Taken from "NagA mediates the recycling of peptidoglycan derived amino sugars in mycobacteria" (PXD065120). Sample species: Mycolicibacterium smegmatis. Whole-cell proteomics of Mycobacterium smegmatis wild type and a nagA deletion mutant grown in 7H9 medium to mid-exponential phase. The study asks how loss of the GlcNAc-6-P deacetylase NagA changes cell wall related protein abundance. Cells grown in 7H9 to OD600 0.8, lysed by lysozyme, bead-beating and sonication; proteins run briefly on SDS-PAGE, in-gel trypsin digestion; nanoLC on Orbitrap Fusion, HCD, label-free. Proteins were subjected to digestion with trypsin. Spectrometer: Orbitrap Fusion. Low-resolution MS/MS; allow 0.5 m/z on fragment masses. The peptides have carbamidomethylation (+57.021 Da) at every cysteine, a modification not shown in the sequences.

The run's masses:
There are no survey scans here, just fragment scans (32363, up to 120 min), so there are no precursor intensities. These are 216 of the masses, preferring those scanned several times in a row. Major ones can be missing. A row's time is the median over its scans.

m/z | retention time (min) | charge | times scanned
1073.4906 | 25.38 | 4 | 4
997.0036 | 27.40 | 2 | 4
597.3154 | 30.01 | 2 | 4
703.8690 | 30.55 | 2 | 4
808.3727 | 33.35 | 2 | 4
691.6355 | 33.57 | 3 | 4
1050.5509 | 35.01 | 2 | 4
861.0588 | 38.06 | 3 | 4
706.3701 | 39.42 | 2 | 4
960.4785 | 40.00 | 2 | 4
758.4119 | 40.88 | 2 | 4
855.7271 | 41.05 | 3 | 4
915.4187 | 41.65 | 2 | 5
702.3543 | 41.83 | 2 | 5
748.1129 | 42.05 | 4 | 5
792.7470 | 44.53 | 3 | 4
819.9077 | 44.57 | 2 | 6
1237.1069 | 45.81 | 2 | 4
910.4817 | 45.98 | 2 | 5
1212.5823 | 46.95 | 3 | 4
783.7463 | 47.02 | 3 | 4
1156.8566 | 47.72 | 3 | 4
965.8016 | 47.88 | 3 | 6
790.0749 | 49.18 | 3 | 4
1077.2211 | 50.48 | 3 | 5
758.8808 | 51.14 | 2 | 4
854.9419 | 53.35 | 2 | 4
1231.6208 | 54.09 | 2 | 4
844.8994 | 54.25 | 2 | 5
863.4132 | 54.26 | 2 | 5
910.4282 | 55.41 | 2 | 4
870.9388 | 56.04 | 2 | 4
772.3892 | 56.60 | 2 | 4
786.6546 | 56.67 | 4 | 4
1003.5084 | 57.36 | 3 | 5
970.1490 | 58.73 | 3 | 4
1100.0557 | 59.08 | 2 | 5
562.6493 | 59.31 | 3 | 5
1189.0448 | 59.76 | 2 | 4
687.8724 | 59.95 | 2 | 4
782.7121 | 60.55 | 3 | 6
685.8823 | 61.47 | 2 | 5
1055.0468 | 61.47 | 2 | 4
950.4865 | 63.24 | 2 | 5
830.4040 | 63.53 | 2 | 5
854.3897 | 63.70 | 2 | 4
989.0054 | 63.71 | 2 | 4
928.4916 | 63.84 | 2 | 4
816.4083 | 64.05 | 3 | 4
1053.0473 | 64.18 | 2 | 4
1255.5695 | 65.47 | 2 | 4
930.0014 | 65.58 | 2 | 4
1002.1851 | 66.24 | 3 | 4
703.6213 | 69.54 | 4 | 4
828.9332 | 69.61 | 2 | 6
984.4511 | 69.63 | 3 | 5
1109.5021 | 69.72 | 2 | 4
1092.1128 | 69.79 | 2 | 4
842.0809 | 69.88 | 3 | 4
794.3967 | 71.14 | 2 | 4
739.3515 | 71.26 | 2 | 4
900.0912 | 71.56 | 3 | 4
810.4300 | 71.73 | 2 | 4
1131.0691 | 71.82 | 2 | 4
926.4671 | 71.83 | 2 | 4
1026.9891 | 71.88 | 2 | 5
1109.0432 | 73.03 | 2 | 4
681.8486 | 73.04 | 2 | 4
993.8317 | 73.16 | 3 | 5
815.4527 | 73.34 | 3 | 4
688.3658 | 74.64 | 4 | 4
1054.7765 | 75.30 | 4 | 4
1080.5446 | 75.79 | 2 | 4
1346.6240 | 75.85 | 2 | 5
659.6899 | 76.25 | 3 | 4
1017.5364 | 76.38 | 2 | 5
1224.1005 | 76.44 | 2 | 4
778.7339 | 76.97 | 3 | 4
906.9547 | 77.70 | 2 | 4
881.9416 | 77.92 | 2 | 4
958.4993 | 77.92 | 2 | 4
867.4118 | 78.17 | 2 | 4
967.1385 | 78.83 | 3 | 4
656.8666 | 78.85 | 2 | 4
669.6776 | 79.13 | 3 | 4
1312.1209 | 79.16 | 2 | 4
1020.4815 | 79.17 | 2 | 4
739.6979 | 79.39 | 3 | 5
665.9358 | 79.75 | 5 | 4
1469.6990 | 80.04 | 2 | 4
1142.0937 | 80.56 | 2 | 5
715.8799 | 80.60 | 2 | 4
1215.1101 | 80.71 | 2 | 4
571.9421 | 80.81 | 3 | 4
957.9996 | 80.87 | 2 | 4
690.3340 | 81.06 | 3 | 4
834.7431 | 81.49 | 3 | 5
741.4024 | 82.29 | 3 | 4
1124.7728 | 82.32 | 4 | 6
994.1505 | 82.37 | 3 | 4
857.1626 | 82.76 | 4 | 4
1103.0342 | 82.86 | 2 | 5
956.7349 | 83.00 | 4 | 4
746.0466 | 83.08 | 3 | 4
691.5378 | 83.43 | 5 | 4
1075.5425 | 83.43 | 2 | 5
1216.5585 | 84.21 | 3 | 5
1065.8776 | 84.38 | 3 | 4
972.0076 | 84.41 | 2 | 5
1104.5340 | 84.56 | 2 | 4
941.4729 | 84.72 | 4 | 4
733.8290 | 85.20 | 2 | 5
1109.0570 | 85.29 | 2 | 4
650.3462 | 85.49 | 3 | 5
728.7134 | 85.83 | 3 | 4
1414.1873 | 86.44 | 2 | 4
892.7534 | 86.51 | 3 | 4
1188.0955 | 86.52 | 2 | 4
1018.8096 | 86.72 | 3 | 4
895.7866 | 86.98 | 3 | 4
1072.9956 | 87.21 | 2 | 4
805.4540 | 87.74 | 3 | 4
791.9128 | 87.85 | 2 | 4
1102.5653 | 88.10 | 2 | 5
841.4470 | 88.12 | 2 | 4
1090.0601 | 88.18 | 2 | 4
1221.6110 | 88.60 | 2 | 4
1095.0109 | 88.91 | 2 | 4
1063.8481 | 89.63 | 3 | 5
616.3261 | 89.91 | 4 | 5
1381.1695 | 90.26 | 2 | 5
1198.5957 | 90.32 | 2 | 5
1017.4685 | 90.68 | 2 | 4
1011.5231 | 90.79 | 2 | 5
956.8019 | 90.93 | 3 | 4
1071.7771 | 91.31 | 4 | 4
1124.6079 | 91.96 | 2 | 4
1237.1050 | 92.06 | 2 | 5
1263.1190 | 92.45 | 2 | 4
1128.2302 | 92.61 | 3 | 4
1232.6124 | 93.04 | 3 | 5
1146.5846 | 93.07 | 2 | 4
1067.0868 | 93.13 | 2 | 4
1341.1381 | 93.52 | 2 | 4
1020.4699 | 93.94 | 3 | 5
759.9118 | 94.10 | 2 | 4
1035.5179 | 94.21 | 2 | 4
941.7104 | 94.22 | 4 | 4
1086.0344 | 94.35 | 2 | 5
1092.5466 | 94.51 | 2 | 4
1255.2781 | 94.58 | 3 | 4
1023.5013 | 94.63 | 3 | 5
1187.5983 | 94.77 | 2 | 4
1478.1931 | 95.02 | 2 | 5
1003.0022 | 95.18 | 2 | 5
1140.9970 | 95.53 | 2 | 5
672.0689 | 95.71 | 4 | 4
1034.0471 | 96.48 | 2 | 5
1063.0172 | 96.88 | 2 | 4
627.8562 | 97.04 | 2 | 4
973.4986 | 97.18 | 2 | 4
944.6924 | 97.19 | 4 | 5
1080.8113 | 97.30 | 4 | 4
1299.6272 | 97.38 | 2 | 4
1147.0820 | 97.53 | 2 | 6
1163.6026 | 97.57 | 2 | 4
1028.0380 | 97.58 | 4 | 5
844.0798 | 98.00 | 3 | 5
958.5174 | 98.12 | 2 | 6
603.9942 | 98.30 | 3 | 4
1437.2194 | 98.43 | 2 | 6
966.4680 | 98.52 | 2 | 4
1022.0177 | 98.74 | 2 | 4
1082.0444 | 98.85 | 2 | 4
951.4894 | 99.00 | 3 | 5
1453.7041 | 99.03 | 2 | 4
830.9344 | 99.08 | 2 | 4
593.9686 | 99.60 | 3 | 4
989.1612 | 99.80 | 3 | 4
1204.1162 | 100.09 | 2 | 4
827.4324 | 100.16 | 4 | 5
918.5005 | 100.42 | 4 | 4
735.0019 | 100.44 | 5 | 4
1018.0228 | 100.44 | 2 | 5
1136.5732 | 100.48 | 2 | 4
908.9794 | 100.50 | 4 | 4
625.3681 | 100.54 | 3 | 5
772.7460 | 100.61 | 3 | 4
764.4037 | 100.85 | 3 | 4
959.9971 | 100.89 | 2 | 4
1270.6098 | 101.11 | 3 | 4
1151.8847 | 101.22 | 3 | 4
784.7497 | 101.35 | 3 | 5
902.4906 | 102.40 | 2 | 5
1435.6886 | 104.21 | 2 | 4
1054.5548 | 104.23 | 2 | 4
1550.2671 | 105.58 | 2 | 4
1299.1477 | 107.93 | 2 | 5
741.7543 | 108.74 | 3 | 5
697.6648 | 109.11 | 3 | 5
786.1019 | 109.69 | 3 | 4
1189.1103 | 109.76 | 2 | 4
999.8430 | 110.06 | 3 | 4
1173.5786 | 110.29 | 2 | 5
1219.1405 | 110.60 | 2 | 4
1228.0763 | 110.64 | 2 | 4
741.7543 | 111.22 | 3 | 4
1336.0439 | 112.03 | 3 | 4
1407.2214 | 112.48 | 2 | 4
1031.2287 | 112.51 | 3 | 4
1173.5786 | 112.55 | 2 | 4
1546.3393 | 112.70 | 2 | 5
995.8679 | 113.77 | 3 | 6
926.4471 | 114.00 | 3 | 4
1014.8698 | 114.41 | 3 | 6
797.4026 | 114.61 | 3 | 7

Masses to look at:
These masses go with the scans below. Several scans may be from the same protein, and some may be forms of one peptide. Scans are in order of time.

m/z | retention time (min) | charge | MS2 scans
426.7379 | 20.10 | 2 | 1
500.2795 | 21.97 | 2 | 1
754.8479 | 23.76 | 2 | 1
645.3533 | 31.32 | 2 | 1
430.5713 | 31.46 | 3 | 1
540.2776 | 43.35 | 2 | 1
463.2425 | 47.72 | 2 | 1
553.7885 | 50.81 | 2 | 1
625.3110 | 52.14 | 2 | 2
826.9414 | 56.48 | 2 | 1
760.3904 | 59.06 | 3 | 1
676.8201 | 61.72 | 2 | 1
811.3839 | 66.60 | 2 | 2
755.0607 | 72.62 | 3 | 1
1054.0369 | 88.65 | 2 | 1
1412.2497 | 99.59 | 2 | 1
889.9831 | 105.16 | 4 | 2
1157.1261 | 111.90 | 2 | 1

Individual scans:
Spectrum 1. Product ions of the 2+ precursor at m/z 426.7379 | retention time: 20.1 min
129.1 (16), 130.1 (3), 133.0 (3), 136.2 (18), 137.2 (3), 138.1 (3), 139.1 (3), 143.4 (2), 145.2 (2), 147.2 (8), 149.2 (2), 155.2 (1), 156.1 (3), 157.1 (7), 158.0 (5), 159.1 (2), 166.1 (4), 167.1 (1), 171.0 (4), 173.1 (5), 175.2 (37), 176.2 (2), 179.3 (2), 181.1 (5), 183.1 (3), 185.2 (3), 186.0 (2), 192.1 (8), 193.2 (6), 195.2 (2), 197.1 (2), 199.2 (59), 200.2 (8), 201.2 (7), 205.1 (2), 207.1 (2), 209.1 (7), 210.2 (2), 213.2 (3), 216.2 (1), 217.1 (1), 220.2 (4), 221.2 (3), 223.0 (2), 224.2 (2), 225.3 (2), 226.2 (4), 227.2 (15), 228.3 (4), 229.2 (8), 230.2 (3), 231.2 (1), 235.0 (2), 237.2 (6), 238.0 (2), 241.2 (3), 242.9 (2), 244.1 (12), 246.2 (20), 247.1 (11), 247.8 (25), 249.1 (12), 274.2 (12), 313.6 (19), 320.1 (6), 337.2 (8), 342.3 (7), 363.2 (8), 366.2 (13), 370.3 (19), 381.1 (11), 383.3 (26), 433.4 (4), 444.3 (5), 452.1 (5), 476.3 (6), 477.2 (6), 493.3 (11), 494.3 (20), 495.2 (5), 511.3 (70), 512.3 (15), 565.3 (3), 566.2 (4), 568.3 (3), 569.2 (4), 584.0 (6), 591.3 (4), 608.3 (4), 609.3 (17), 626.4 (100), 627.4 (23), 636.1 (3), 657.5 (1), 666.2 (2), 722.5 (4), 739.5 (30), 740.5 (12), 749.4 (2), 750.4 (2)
Ions assigned: y1-H2O 157.1; y1 175.2; a2 199.2; b2-H2O 209.1; b2 227.2; y2-NH3 229.2; y2 246.2; y5(2+) 313.6; b3 342.3; y3-NH3 366.2; y6(2+) 370.3; y3 383.3; y4-H2O 493.3; y4-NH3 494.3; y4-NH3 M+1 495.2; y4 511.3; y4 M+1 512.3; y5-H2O 608.3; y5-NH3 609.3; y5 626.4; y5 M+1 627.4; y6-NH3 722.5; y6 739.5; y6 M+1 740.5
Proposed sequence: LLDQHAR
Estimated confidence: 99%
Also possible: -
From: Non-ribosomal peptide synthetase (mps1, Q3L892)

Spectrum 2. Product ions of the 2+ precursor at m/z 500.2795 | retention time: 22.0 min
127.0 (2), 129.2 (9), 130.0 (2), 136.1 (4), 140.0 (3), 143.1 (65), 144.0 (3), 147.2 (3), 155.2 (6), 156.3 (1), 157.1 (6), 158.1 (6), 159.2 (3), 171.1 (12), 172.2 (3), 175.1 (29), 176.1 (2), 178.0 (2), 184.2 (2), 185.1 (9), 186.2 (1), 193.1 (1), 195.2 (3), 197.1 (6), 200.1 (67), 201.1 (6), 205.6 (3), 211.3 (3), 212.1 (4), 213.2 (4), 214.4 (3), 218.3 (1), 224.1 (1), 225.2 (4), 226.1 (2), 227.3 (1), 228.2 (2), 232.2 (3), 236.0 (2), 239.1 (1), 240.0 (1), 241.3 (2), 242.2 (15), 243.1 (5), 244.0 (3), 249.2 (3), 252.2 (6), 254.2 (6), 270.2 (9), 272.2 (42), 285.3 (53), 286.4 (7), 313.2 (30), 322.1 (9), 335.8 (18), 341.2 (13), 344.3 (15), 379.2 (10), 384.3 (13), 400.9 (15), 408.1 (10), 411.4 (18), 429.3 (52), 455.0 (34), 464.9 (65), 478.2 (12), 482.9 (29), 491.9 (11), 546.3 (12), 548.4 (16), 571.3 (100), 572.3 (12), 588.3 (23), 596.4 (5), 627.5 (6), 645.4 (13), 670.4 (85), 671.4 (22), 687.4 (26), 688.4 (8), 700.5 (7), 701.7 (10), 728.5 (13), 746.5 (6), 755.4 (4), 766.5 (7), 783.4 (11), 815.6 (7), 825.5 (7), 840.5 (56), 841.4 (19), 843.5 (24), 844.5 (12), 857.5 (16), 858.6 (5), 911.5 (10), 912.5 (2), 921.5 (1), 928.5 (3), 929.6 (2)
Ions assigned: b2 143.1; y1-H2O 157.1; y1-NH3 158.1; y1 175.1; b3 200.1; y2-H2O 254.2; y2 272.2; b4 313.2; y5(2+) 344.3; a5 384.3; y6(2+) 400.9; y7(2+) 429.3; y8(2+) 464.9; y4-NH3 571.3; y4 588.3; y5-NH3 670.4; y5-NH3 M+1 671.4; y5 687.4; y5 M+1 688.4; b7 728.5; y6-NH3 783.4; b8 825.5; y7-NH3 840.5; y7-NH3 M+1 841.4; y7 857.5; y7 M+1 858.6; y8-NH3 911.5; y8-NH3 M+1 912.5; y8 928.5; y8 M+1 929.6
Proposed sequence: AAGLVCRPR
Estimated confidence: 99%
Also possible: -
From: Non-ribosomal peptide synthetase (mps1, Q3L892)

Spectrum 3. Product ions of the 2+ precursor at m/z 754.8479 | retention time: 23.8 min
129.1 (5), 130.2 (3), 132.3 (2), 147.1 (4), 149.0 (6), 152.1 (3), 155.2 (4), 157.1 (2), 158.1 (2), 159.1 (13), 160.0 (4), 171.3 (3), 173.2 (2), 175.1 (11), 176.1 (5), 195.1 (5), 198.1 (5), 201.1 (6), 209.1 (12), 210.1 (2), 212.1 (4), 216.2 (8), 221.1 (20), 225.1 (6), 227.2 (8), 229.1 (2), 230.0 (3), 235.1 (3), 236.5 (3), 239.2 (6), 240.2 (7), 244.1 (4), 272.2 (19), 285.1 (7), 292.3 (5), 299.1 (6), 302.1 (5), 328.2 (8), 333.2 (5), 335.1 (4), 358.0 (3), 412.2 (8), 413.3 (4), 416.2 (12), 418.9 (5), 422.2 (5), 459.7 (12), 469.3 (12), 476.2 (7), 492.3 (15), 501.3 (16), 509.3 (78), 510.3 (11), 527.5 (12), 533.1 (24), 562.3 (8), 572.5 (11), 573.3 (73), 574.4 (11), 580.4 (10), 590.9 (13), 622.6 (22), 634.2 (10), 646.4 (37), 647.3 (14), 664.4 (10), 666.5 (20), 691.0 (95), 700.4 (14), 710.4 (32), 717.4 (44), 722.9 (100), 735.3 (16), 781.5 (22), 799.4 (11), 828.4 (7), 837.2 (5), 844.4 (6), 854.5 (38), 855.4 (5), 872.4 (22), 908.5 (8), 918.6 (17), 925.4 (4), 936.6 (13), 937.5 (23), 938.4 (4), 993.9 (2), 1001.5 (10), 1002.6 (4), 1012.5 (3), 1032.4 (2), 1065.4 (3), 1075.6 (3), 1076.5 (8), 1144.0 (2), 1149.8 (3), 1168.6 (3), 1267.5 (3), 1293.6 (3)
Ions assigned: y1-H2O 157.1; y1-NH3 158.1; immonium W 159.1; a2 173.2; y1 175.1; b2 201.1; b3-H2O 240.2; y2 272.2; y4 476.2; y5 573.3; y5 M+1 574.4; y6 710.4; y7 781.5; b7 799.4; a8 908.5; y8 918.6; b8 936.6
Proposed sequence: LSGWM[+15.9949]HAHPGM[+15.9949]PR
Estimated confidence: 99%
Also possible: -
From: Non-ribosomal peptide synthetase (mps1, Q3L892)

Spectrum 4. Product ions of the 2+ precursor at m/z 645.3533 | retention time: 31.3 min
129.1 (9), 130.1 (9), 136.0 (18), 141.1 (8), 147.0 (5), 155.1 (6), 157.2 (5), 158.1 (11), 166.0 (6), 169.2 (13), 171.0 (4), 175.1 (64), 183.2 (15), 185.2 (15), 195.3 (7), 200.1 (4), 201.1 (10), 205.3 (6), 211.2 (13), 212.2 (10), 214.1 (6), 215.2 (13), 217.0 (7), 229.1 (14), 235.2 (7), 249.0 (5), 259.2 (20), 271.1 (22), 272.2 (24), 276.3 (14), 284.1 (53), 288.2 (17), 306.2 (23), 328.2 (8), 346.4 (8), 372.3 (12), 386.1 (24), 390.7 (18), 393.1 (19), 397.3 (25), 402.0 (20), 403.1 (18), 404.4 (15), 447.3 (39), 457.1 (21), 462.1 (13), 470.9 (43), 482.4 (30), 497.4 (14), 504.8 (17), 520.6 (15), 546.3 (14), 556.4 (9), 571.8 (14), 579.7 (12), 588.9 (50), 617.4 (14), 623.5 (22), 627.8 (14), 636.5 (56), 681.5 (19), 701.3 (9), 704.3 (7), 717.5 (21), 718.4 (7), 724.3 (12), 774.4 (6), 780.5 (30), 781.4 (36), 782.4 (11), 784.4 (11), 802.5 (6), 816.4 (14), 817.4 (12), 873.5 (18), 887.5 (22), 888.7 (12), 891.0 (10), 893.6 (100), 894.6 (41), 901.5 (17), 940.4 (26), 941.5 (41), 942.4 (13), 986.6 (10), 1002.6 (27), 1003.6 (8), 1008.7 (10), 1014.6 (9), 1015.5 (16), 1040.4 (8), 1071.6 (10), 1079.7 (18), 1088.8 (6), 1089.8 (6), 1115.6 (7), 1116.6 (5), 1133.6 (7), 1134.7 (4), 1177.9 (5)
Ions assigned: y1-H2O 157.2; y1-NH3 158.1; y1 175.1; b2-NH3 271.1; y2 276.3; b2 288.2; b3-NH3 386.1; b3 403.1; prec-H2O(2+) 636.5; b6 701.3; y6 717.5; y6 M+1 718.4; a7 774.4; b7-H2O 784.4; b7 802.5; y7 816.4; a8 873.5; y8 887.5; y8 M+1 888.7; b8 901.5; y9 1002.6; y9 M+1 1003.6; b9 1014.6; b10 1115.6; b10 M+1 1116.6
Proposed sequence: MRDAVQTVITR
Estimated confidence: 99%
Also possible: -
From: Non-ribosomal peptide synthetase (mps1, Q3L892)

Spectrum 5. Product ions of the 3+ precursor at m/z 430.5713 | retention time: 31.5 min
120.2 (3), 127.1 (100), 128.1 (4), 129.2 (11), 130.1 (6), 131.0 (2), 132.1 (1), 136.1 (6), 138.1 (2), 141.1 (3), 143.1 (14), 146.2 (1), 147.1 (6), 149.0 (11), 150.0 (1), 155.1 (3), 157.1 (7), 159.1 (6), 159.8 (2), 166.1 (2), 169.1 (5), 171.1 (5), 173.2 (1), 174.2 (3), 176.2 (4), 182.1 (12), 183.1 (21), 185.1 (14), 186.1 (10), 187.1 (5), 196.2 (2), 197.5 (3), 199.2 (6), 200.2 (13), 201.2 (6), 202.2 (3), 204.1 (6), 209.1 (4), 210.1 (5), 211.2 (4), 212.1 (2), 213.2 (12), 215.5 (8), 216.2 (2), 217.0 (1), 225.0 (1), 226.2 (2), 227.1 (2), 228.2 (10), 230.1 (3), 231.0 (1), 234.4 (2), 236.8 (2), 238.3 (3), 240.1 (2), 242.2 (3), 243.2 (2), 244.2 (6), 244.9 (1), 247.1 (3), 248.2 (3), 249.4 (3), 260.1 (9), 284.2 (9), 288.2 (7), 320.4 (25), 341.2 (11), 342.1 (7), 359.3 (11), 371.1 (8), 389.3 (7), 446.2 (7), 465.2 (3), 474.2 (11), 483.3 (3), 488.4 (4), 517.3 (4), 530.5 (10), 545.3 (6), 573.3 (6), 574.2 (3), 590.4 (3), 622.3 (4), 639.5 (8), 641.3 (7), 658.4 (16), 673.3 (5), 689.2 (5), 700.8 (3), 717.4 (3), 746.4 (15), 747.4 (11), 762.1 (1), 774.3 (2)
Ions assigned: a2 260.1; b2 288.2; y6(2+) 359.3; y3 389.3; b4 474.2; y4 488.4; b5 573.3; y6 717.4
Proposed sequence: MRDAVQTVITR
Estimated confidence: 95%
Also possible: -
From: Non-ribosomal peptide synthetase (mps1, Q3L892)

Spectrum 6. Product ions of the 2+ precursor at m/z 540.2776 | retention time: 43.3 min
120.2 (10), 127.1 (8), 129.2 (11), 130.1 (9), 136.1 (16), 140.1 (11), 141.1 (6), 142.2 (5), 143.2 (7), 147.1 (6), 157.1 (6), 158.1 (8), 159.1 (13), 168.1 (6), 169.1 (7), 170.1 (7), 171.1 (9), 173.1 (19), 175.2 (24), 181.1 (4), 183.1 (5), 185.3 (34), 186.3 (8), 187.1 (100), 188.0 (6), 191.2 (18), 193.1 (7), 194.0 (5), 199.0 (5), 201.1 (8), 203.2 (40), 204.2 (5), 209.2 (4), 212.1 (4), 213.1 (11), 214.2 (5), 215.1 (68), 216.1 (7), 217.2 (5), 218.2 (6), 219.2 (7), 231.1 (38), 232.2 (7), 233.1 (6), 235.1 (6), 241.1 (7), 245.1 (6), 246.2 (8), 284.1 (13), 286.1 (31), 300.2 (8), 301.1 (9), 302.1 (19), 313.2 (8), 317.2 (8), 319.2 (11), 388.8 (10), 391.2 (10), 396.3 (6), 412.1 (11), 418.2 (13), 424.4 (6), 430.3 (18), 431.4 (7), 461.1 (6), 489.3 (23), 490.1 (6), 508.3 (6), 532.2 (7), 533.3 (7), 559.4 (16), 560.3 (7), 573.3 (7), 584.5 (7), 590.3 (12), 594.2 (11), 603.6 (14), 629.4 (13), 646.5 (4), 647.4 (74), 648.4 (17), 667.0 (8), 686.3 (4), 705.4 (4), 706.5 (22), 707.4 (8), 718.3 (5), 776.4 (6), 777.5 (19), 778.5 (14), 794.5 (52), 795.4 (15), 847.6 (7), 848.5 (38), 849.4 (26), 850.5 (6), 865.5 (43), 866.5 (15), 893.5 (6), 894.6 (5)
Ions assigned: immonium F 120.2; y1-NH3 158.1; y1 175.2; a2 187.1; b2 215.1; y2 232.2; b3 286.1; y3 319.2; y4 418.2; y5 489.3; y6 590.3; y7-H2O 629.4; y7 647.4; y7 M+1 648.4; y8-H2O 776.4; y8 794.5; y8 M+1 795.4; y9-H2O 847.6; b9 848.5; b9 M+1 849.4; y9 865.5; y9 M+1 866.5
Proposed sequence: DVAFGTAVSGR
Estimated confidence: 99%
Also possible: -
From: Non-ribosomal peptide synthetase (mps1, Q3L892)

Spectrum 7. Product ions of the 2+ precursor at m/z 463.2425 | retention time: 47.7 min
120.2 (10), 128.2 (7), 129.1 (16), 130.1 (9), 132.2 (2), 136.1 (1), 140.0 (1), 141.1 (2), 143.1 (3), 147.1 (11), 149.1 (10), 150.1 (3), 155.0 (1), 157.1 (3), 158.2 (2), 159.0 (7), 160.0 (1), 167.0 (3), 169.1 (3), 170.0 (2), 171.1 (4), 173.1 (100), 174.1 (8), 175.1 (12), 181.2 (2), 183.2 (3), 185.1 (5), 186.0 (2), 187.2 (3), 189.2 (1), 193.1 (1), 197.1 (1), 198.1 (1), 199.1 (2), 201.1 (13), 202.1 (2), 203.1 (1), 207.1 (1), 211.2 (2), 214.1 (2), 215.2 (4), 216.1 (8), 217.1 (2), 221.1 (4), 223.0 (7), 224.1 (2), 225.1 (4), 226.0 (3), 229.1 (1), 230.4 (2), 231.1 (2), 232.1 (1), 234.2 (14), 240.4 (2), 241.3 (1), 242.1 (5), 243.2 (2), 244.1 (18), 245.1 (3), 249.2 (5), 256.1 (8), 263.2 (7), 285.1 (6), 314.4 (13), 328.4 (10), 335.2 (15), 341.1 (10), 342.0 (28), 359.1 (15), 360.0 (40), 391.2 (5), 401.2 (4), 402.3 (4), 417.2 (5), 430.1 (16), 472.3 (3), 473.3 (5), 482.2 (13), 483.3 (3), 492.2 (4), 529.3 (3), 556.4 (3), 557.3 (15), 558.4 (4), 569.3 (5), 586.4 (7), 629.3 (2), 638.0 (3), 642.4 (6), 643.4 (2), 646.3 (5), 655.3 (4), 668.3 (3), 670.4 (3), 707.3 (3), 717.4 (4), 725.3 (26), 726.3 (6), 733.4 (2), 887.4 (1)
Ions assigned: immonium F 120.2; y1-H2O 129.1; y1 147.1; immonium W 159.0; a2 173.1; b2-H2O 183.2; b2 201.1; y2-H2O 216.1; y2 234.2; y3 335.2; y4 482.2; y4 M+1 483.3; y5 668.3; y6-H2O 707.3; y6 725.3; y6 M+1 726.3
Proposed sequence: TVGWFTSK
Estimated confidence: 99%
Also possible: -
From: Non-ribosomal peptide synthetase (mps1, Q3L892)

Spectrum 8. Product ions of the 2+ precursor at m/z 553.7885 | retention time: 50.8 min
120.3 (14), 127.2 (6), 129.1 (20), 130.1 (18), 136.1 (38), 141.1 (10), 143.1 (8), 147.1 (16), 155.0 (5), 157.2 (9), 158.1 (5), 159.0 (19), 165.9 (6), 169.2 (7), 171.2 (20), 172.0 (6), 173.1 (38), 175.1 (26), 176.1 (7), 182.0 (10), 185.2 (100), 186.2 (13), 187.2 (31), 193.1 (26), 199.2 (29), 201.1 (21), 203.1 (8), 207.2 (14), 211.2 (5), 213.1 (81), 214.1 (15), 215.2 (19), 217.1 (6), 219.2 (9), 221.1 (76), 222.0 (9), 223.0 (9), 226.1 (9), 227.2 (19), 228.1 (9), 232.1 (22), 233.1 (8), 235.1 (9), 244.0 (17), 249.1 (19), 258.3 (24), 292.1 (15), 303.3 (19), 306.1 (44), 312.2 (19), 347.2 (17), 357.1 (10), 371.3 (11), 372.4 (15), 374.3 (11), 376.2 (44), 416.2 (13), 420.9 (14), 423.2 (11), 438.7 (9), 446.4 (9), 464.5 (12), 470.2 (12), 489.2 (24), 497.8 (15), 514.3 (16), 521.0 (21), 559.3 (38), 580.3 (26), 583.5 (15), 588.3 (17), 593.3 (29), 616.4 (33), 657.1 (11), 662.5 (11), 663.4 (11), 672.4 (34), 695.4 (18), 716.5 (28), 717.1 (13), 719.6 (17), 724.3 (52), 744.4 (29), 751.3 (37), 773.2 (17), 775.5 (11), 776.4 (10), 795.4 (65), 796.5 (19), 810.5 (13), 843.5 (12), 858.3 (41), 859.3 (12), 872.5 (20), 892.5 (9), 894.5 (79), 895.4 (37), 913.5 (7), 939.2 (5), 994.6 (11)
Ions assigned: y1 175.1; a2 185.2; b2 213.1; y2 306.1; b3 312.2; b5 514.3; y5 593.3; y6 724.3; y7 795.4; y7 M+1 796.5; y8 894.5; y8 M+1 895.4
Proposed sequence: VLVAMTADMR
Estimated confidence: 99%
Also possible: -
From: Non-ribosomal peptide synthetase (mps1, Q3L892)

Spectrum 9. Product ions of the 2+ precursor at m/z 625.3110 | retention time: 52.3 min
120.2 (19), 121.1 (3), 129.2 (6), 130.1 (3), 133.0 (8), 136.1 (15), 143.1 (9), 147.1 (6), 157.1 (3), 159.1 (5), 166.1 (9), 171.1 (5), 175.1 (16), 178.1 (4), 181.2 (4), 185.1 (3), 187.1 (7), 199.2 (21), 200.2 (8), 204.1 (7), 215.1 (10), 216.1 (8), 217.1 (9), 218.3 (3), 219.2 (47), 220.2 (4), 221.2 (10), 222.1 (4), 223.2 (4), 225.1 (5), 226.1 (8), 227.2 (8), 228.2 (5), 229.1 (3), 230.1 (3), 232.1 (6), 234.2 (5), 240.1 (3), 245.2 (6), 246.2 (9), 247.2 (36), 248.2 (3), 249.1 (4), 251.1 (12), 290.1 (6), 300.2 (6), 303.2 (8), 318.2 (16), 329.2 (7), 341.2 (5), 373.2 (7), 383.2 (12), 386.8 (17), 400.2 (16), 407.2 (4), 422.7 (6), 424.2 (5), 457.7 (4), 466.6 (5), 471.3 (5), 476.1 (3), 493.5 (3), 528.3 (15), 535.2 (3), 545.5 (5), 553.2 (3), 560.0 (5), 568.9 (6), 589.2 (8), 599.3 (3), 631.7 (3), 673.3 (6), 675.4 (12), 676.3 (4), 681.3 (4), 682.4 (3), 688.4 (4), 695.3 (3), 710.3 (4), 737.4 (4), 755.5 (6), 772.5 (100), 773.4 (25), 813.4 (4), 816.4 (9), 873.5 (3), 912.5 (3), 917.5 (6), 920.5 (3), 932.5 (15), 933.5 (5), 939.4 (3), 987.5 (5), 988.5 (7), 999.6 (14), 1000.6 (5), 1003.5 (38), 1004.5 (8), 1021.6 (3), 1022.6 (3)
Ions assigned: y1 175.1; a2 219.2; y2 246.2; b2 247.2; a3 290.1; b3-H2O 300.2; y3 303.2; b3 318.2; y4-NH3 383.2; y8(2+) 386.8; y4 400.2; y5 471.3; y6 528.3; y7 675.4; y7 M+1 676.3; y8 772.5; y8 M+1 773.4; y9 932.5; y9 M+1 933.5; y10 1003.5
Proposed sequence: FVACPFGAPGAR
Estimated confidence: 99%
Also possible: -
From: Non-ribosomal peptide synthetase (mps1, Q3L892)

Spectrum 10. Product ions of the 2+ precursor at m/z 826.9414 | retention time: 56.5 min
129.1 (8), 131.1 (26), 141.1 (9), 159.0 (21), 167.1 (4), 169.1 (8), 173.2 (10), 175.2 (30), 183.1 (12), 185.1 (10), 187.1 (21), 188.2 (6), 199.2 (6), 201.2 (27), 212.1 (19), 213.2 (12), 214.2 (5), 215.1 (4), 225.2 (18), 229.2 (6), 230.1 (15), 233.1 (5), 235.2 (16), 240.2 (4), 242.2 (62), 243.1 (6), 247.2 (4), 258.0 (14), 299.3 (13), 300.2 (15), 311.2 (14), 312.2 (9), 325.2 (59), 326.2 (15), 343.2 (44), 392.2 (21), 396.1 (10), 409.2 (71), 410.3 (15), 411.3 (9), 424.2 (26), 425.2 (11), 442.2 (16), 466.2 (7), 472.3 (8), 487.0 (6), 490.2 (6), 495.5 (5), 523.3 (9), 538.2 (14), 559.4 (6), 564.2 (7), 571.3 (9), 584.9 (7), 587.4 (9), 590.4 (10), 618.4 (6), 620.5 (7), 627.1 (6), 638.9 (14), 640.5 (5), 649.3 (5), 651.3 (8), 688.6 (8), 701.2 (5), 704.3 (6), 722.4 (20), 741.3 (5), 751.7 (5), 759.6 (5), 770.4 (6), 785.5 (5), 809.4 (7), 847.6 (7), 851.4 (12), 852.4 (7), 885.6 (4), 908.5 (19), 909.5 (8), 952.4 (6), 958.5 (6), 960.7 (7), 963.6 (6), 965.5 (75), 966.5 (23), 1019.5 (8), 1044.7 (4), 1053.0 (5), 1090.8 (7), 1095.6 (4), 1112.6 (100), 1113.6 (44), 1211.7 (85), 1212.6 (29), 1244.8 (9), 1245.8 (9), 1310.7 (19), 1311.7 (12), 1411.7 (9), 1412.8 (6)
Ions assigned: y1 175.2; b2-NH3 225.2; b2 242.2; y2 312.2; b3-H2O 325.2; b3 343.2; y3-NH3 392.2; y3 409.2; y3 M+1 410.3; b4-H2O 424.2; b4 442.2; b5-H2O 523.3; y4 538.2; y5 651.3; y6-H2O 704.3; y6 722.4; y14(2+) 770.4; b8-NH3 785.5; y7 851.4; y7 M+1 852.4; y8 908.5; y8 M+1 909.5; y9 965.5; y9 M+1 966.5; y10-NH3 1095.6; y10 1112.6; y10 M+1 1113.6; y11 1211.7; y11 M+1 1212.6; b12 1244.8; y12 1310.7; y12 M+1 1311.7; y13 1411.7; y13 M+1 1412.8
Proposed sequence: LQTVVFGGEALEPHR
Estimated confidence: 99%
Also possible: -
From: Non-ribosomal peptide synthetase (mps1, Q3L892)

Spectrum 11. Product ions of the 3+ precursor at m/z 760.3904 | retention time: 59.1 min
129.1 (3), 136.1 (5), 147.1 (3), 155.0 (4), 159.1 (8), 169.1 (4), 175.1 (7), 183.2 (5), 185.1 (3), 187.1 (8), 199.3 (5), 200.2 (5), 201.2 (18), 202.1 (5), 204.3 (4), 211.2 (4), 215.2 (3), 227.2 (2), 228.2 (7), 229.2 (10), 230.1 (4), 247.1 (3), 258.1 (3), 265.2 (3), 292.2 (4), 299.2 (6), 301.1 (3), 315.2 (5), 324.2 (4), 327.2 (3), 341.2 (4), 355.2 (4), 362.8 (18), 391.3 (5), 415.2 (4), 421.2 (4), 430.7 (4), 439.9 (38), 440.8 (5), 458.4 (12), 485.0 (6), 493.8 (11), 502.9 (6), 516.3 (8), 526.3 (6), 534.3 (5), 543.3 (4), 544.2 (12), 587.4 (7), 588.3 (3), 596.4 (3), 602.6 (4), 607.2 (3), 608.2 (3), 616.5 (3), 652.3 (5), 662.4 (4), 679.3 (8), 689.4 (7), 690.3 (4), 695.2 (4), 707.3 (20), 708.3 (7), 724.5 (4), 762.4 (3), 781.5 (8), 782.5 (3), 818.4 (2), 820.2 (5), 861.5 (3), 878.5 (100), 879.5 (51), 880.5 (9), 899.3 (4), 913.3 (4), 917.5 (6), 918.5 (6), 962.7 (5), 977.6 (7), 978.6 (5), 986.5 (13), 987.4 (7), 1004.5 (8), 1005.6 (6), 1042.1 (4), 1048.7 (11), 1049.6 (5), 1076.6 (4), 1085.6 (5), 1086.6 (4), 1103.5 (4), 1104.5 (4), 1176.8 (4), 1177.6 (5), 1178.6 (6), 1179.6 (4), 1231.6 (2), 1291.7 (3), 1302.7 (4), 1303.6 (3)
Ions assigned: immonium Y 136.1; y1 175.1; a2 265.2; y3-H2O 327.2; y6(2+) 362.8; y8(2+) 439.9; y4 458.4; b8-H2O(2+) 493.8; b4-H2O 526.3; b4 544.2; y5 587.4; y5 M+1 588.3; b5 707.3; b5 M+1 708.3; y6 724.5; y7 781.5; y7 M+1 782.5; y8 878.5; y8 M+1 879.5; b7 917.5; y9 977.6; y9 M+1 978.6; b8-H2O 986.5; b8 1004.5; b8 M+1 1005.6; y10 1048.7; y10 M+1 1049.6; b9-H2O 1085.6; b9 1103.5; b9 M+1 1104.5; y11 1176.8; b10 1231.6; b11 1302.7; b11 M+1 1303.6
Proposed sequence: EYNHYPLSVQAVPGHELGLR
Estimated confidence: 99%
Also possible: -
From: Non-ribosomal peptide synthetase (mps1, Q3L892)

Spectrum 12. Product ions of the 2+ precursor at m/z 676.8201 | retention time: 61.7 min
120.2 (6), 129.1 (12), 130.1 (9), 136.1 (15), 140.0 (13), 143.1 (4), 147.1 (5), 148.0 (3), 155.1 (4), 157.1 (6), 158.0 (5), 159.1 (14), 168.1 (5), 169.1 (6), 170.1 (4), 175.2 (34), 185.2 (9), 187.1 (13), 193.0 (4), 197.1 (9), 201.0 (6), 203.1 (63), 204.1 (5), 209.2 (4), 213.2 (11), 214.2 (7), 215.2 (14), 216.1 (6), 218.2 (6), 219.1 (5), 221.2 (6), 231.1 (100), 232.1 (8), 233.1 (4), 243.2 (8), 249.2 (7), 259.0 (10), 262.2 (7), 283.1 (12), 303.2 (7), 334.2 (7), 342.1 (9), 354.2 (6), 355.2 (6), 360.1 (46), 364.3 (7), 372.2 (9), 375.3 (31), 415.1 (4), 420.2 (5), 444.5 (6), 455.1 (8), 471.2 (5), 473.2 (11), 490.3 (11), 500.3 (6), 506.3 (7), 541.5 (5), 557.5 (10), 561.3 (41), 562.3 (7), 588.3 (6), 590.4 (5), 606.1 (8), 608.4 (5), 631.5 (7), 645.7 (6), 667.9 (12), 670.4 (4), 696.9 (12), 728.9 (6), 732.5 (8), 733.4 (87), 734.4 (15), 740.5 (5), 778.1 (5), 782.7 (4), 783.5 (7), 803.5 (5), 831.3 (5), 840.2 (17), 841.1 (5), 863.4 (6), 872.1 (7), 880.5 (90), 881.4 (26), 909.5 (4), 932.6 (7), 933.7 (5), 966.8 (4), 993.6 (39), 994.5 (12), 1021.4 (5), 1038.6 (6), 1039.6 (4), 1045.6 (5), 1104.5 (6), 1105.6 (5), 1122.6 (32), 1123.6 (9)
Ions assigned: immonium F 120.2; y1 175.2; a2 203.1; b2-H2O 213.2; b2 231.1; y2 262.2; b3-H2O 342.1; b3 360.1; y3 375.3; b4 473.2; y4 490.3; y5 561.3; y5 M+1 562.3; prec-H2O(2+) 667.9; y7 733.4; y7 M+1 734.4; y8 880.5; y8 M+1 881.4; y9 993.6; y9 M+1 994.5; y10-H2O 1104.5; y10 1122.6; y10 M+1 1123.6
Proposed sequence: TEELFGDADLSR
Estimated confidence: 99%
Also possible: -
From: Non-ribosomal peptide synthetase (mps1, Q3L892)

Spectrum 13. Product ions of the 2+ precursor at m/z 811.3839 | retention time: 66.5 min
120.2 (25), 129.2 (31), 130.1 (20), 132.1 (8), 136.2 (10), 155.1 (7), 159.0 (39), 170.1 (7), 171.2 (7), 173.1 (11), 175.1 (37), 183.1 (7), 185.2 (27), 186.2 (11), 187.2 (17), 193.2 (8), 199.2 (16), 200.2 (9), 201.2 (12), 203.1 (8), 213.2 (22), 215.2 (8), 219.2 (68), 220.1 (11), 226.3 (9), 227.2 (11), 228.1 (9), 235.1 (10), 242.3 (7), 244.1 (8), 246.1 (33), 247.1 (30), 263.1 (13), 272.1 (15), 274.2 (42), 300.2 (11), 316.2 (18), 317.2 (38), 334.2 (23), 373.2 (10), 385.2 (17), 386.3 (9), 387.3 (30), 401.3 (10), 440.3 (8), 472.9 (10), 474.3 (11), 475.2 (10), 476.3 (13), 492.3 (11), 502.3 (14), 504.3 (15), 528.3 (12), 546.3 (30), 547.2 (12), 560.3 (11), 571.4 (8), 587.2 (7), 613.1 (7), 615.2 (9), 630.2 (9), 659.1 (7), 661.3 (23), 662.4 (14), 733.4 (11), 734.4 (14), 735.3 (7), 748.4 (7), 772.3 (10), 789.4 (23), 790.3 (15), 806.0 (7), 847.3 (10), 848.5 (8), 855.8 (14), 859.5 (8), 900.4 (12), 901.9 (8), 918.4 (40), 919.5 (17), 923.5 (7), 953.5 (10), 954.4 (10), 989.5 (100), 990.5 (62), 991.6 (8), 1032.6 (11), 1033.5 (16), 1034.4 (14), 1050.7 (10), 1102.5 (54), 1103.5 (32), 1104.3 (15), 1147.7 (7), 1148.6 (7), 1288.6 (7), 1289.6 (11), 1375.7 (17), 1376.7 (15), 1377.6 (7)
Ions assigned: immonium W 159.0; y1 175.1; a2 219.2; y2 246.1; y3-NH3 300.2; b3-H2O 316.2; y3 317.2; b3 334.2; a4 492.3; b4-H2O 502.3; y5-H2O 528.3; y5 546.3; y5 M+1 547.2; y6 661.3; y7-NH3 772.3; y7 789.4; y7 M+1 790.3; y8-H2O 900.4; y8 918.4; y8 M+1 919.5; y9 989.5; y9 M+1 990.5; y10 1102.5; y10 M+1 1103.5; y12 1375.7
Proposed sequence: FVSWLAEQDNDAAR
Estimated confidence: 99%
Also possible: -
From: Non-ribosomal peptide synthetase (mps1, Q3L892)

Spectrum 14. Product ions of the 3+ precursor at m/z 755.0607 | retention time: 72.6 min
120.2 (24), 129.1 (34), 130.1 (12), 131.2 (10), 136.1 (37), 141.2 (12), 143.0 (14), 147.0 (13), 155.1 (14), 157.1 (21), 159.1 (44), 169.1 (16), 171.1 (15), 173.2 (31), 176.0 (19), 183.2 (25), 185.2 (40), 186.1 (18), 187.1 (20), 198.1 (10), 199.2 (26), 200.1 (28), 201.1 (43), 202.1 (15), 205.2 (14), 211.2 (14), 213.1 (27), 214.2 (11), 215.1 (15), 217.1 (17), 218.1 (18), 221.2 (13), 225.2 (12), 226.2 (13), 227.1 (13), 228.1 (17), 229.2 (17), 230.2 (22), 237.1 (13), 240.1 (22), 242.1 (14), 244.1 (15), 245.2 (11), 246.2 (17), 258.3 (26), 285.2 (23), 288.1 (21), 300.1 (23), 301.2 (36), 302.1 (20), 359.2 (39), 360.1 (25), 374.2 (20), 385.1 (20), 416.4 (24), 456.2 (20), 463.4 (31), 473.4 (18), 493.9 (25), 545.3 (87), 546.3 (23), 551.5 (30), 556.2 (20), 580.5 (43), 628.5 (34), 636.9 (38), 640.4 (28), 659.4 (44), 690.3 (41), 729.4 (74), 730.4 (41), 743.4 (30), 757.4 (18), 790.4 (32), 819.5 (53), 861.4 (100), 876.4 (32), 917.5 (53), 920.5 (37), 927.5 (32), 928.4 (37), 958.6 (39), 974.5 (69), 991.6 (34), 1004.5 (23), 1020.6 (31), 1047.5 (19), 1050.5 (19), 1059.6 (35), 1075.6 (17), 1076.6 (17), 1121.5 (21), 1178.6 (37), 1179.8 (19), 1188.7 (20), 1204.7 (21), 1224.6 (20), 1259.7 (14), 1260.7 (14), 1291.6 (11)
Ions assigned: a1 129.1; y1-H2O 157.1; a2 200.1; b2 228.1; y2 246.2; y3 359.2; b4 456.2; y5 545.3; y5 M+1 546.3; y6-H2O 640.4; b6 690.3; y7 729.4; y7 M+1 730.4; y16(2+) 861.4; b8 917.5; y9 958.6; b9 1004.5; y10 1059.6; b10 1075.6; y11 1188.7; b11 1204.7; y12 1259.7
Proposed sequence: RAVESFQVSAETTQALGELAR
Estimated confidence: 99%
Also possible: -
From: Non-ribosomal peptide synthetase (mps1, Q3L892)

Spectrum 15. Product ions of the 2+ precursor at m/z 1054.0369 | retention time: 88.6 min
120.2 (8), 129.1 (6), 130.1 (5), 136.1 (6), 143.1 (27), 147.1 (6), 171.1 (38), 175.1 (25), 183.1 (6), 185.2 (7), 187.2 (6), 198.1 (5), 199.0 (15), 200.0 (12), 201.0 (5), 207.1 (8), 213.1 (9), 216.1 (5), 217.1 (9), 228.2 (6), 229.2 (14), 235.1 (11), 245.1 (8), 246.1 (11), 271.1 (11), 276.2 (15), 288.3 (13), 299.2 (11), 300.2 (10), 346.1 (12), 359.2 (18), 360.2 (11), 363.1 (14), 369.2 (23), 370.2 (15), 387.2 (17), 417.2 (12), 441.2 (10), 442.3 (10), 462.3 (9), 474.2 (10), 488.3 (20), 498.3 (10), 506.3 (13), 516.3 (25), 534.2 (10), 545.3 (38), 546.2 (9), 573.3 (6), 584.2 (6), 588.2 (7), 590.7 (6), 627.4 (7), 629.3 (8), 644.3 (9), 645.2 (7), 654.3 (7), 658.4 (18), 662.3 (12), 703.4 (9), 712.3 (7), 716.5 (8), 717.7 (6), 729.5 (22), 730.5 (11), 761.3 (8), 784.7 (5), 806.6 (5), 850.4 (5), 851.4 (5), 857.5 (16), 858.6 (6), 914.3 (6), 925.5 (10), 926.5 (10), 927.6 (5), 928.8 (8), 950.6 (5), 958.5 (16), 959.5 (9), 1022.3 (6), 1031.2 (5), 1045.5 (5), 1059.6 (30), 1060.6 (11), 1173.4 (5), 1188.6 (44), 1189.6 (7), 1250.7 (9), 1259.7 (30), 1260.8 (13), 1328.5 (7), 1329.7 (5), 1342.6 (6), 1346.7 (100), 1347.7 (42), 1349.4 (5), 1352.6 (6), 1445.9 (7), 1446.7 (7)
Relative to scan 14, this peptide measures about 156.10 Da lighter. Shared peaks include that scan's y2, y3, y5, y7, y9, y10, y11 and y12. Moved by the same mass: that scan's b4 to 300.2 (b3 here), b6 to 534.2 (b5 here), b8 to 761.3 (b7 here).
Ions assigned: immonium F 120.2; a2 143.1; b2 171.1; y1 175.1; y2-H2O 228.2; y2-NH3 229.2; y2 246.1; b3 300.2; y3 359.2; b4-H2O 369.2; b4 387.2; y4 488.3; a5 506.3; b5-H2O 516.3; b5 534.2; y5 545.3; y5 M+1 546.2; b6-H2O 644.3; y6 658.4; b6 662.3; y7 729.5; y7 M+1 730.5; b7 761.3; y8 857.5; y8 M+1 858.6; y9 958.5; y9 M+1 959.5; y10 1059.6; y10 M+1 1060.6; y11 1188.6; y11 M+1 1189.6; b12 1250.7; y12 1259.7; y12 M+1 1260.8; y13 1346.7; y13 M+1 1347.7; y14 1445.9; y14 M+1 1446.7
Proposed sequence: AVESFQVSAETTQALGELAR
Estimated confidence: 99%
Also possible: -
From: Non-ribosomal peptide synthetase (mps1, Q3L892)

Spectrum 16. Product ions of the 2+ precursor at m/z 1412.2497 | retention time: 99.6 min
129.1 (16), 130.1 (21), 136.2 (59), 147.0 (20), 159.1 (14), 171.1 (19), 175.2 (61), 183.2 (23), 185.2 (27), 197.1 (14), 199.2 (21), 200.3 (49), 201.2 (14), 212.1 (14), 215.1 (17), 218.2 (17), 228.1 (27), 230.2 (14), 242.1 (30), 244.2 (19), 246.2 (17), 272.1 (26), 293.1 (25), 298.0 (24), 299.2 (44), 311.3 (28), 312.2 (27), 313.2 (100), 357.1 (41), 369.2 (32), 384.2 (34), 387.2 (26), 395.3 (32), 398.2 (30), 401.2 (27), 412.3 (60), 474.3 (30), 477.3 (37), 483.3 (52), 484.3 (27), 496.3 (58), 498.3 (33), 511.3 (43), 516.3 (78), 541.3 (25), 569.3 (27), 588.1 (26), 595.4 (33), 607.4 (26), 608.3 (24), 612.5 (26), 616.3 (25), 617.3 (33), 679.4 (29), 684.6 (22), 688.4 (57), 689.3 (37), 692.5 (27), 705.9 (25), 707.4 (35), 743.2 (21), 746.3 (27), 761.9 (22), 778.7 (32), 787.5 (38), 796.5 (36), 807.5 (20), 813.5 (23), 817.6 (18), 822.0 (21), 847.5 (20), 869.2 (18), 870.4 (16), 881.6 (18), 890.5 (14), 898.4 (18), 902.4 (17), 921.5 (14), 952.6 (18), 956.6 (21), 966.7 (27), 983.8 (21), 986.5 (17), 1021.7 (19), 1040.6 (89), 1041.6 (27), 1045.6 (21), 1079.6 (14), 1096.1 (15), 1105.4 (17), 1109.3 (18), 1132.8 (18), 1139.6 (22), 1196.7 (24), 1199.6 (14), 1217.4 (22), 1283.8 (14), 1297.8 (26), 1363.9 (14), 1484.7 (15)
Ions assigned: y1 175.2; b2 185.2; b3 313.2; a4 384.2; b4-NH3 395.3; y3-H2O 401.2; b4 412.3; a5 483.3; y4-H2O 498.3; b5 511.3; y4 516.3; b6-NH3 595.4; b6 612.5; y5 617.3; y6 688.4; b7-H2O 707.4; y7 787.5; b8 796.5; y10 1040.6; y10 M+1 1041.6; b11-H2O 1079.6; y11 1139.6; y12 1196.7; y13 1297.8
Proposed sequence: LAQVVTLADGESGVADTGVGPVVATPIMR
Estimated confidence: 99%
Also possible: -
From: Non-ribosomal peptide synthetase (mps1, Q3L892)

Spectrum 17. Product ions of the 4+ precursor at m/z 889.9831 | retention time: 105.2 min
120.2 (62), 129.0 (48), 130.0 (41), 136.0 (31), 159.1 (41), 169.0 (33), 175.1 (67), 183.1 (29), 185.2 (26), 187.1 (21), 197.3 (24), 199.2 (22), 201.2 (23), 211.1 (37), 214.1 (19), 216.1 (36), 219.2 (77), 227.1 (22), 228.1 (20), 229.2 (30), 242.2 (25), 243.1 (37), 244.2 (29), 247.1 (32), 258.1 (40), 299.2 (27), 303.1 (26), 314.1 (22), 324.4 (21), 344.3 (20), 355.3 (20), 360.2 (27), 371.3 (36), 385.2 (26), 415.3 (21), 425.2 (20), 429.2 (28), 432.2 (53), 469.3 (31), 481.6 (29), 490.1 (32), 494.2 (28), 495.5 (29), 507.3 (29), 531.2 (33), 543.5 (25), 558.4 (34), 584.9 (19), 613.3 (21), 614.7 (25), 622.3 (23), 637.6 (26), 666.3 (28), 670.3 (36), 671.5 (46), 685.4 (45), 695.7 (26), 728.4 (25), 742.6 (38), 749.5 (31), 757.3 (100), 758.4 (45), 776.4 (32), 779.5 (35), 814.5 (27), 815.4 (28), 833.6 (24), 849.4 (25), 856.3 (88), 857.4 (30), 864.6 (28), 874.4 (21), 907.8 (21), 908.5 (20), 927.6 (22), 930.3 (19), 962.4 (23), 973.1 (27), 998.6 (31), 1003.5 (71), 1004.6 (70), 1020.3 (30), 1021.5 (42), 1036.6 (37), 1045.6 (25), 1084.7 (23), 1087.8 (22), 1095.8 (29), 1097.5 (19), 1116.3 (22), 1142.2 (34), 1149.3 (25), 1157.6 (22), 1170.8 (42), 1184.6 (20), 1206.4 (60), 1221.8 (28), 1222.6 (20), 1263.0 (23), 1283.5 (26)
Ions assigned: immonium Y 136.0; immonium W 159.1; y1 175.1; a2 219.2; b2-H2O 229.2; b2 247.1; y2 303.1; y3 or b3 360.2; b7(2+) 425.2; y4 507.3; y5 670.3; y6 757.3; y6 M+1 758.4; b7 849.4; y7 856.3; y7 M+1 857.4; b15(2+) 874.4; b8 962.4; y8 1003.5; b18(2+) 1036.6
Proposed sequence: FVLTNHHIVLDGWSKPILLQEIFVSYFGQR
Estimated confidence: 99%
Also possible: -
From: Non-ribosomal peptide synthetase (mps1, Q3L892)

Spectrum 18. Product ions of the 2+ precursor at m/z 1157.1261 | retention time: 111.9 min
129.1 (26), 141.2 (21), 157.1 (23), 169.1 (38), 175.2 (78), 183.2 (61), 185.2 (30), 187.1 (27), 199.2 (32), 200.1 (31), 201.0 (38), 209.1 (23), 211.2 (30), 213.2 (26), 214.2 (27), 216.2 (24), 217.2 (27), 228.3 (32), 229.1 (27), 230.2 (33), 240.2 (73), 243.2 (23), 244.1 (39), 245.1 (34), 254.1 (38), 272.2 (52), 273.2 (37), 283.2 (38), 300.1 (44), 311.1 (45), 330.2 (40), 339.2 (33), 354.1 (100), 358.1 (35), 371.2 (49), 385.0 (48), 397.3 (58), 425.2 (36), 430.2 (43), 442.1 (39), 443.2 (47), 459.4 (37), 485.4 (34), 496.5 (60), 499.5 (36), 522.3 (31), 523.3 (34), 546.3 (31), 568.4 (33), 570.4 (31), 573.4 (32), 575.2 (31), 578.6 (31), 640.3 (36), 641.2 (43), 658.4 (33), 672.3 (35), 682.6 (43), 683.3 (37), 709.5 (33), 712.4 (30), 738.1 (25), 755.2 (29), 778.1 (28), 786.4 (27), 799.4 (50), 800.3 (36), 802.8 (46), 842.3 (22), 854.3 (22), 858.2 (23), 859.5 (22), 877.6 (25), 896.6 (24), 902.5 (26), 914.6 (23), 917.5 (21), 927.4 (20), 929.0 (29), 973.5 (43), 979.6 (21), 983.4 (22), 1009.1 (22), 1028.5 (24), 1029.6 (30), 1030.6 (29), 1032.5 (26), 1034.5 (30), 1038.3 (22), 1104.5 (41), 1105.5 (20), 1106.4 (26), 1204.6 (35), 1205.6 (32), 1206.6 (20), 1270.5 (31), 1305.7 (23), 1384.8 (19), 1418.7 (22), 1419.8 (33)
Ions assigned: a2 141.2; y1-H2O 157.1; b2 169.1; y1 175.2; b3 240.2; b4 354.1; b5 425.2; y5 573.4; y6 672.3; b9-H2O 877.6; y9 1034.5; y11 1204.6; y11 M+1 1205.6; y12 1305.7; y13 1418.7
Proposed sequence: APANAVEELLTGIYAQVLGVER
Estimated confidence: 99%
Also possible: -
From: Non-ribosomal peptide synthetase (mps1, Q3L892)

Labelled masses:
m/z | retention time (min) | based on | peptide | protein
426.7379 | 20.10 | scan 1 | LLDQHAR | mps1
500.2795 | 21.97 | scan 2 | AAGLVCRPR | mps1
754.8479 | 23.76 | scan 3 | LSGWM[+15.9949]HAHPGM[+15.9949]PR | mps1
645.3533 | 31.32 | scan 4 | MRDAVQTVITR | mps1
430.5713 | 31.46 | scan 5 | MRDAVQTVITR | mps1
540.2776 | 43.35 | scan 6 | DVAFGTAVSGR | mps1
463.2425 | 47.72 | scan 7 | TVGWFTSK | mps1
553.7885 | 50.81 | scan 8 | VLVAMTADMR | mps1
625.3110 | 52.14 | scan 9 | FVACPFGAPGAR | mps1
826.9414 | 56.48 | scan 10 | LQTVVFGGEALEPHR | mps1
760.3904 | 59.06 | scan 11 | EYNHYPLSVQAVPGHELGLR | mps1
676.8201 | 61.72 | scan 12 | TEELFGDADLSR | mps1
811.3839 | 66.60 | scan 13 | FVSWLAEQDNDAAR | mps1
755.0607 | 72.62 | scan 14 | RAVESFQVSAETTQALGELAR | mps1
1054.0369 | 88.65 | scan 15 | AVESFQVSAETTQALGELAR | mps1
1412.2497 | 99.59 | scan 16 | LAQVVTLADGESGVADTGVGPVVATPIMR | mps1
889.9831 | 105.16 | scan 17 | FVLTNHHIVLDGWSKPILLQEIFVSYFGQR | mps1
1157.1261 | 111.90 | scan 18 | APANAVEELLTGIYAQVLGVER | mps1

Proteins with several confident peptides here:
- Scans 1, 2, 3, 4, 5, 6, 7, 8, 9, 10, 11, 12, 13, 14, 15, 16, 17 and 18: 17 peptides of Non-ribosomal peptide synthetase (mps1, Q3L892). These scans cover residues 2215-2242, 2322-2333, 2460-2481, 2507-2515, 2526-2554, 2709-2715, 2809-2828, 3061-3071, 3147-3176, 3186-3199, 3225-3245, 3271-3281, 3377-3396 and 3419-3428 of its 3431 residues.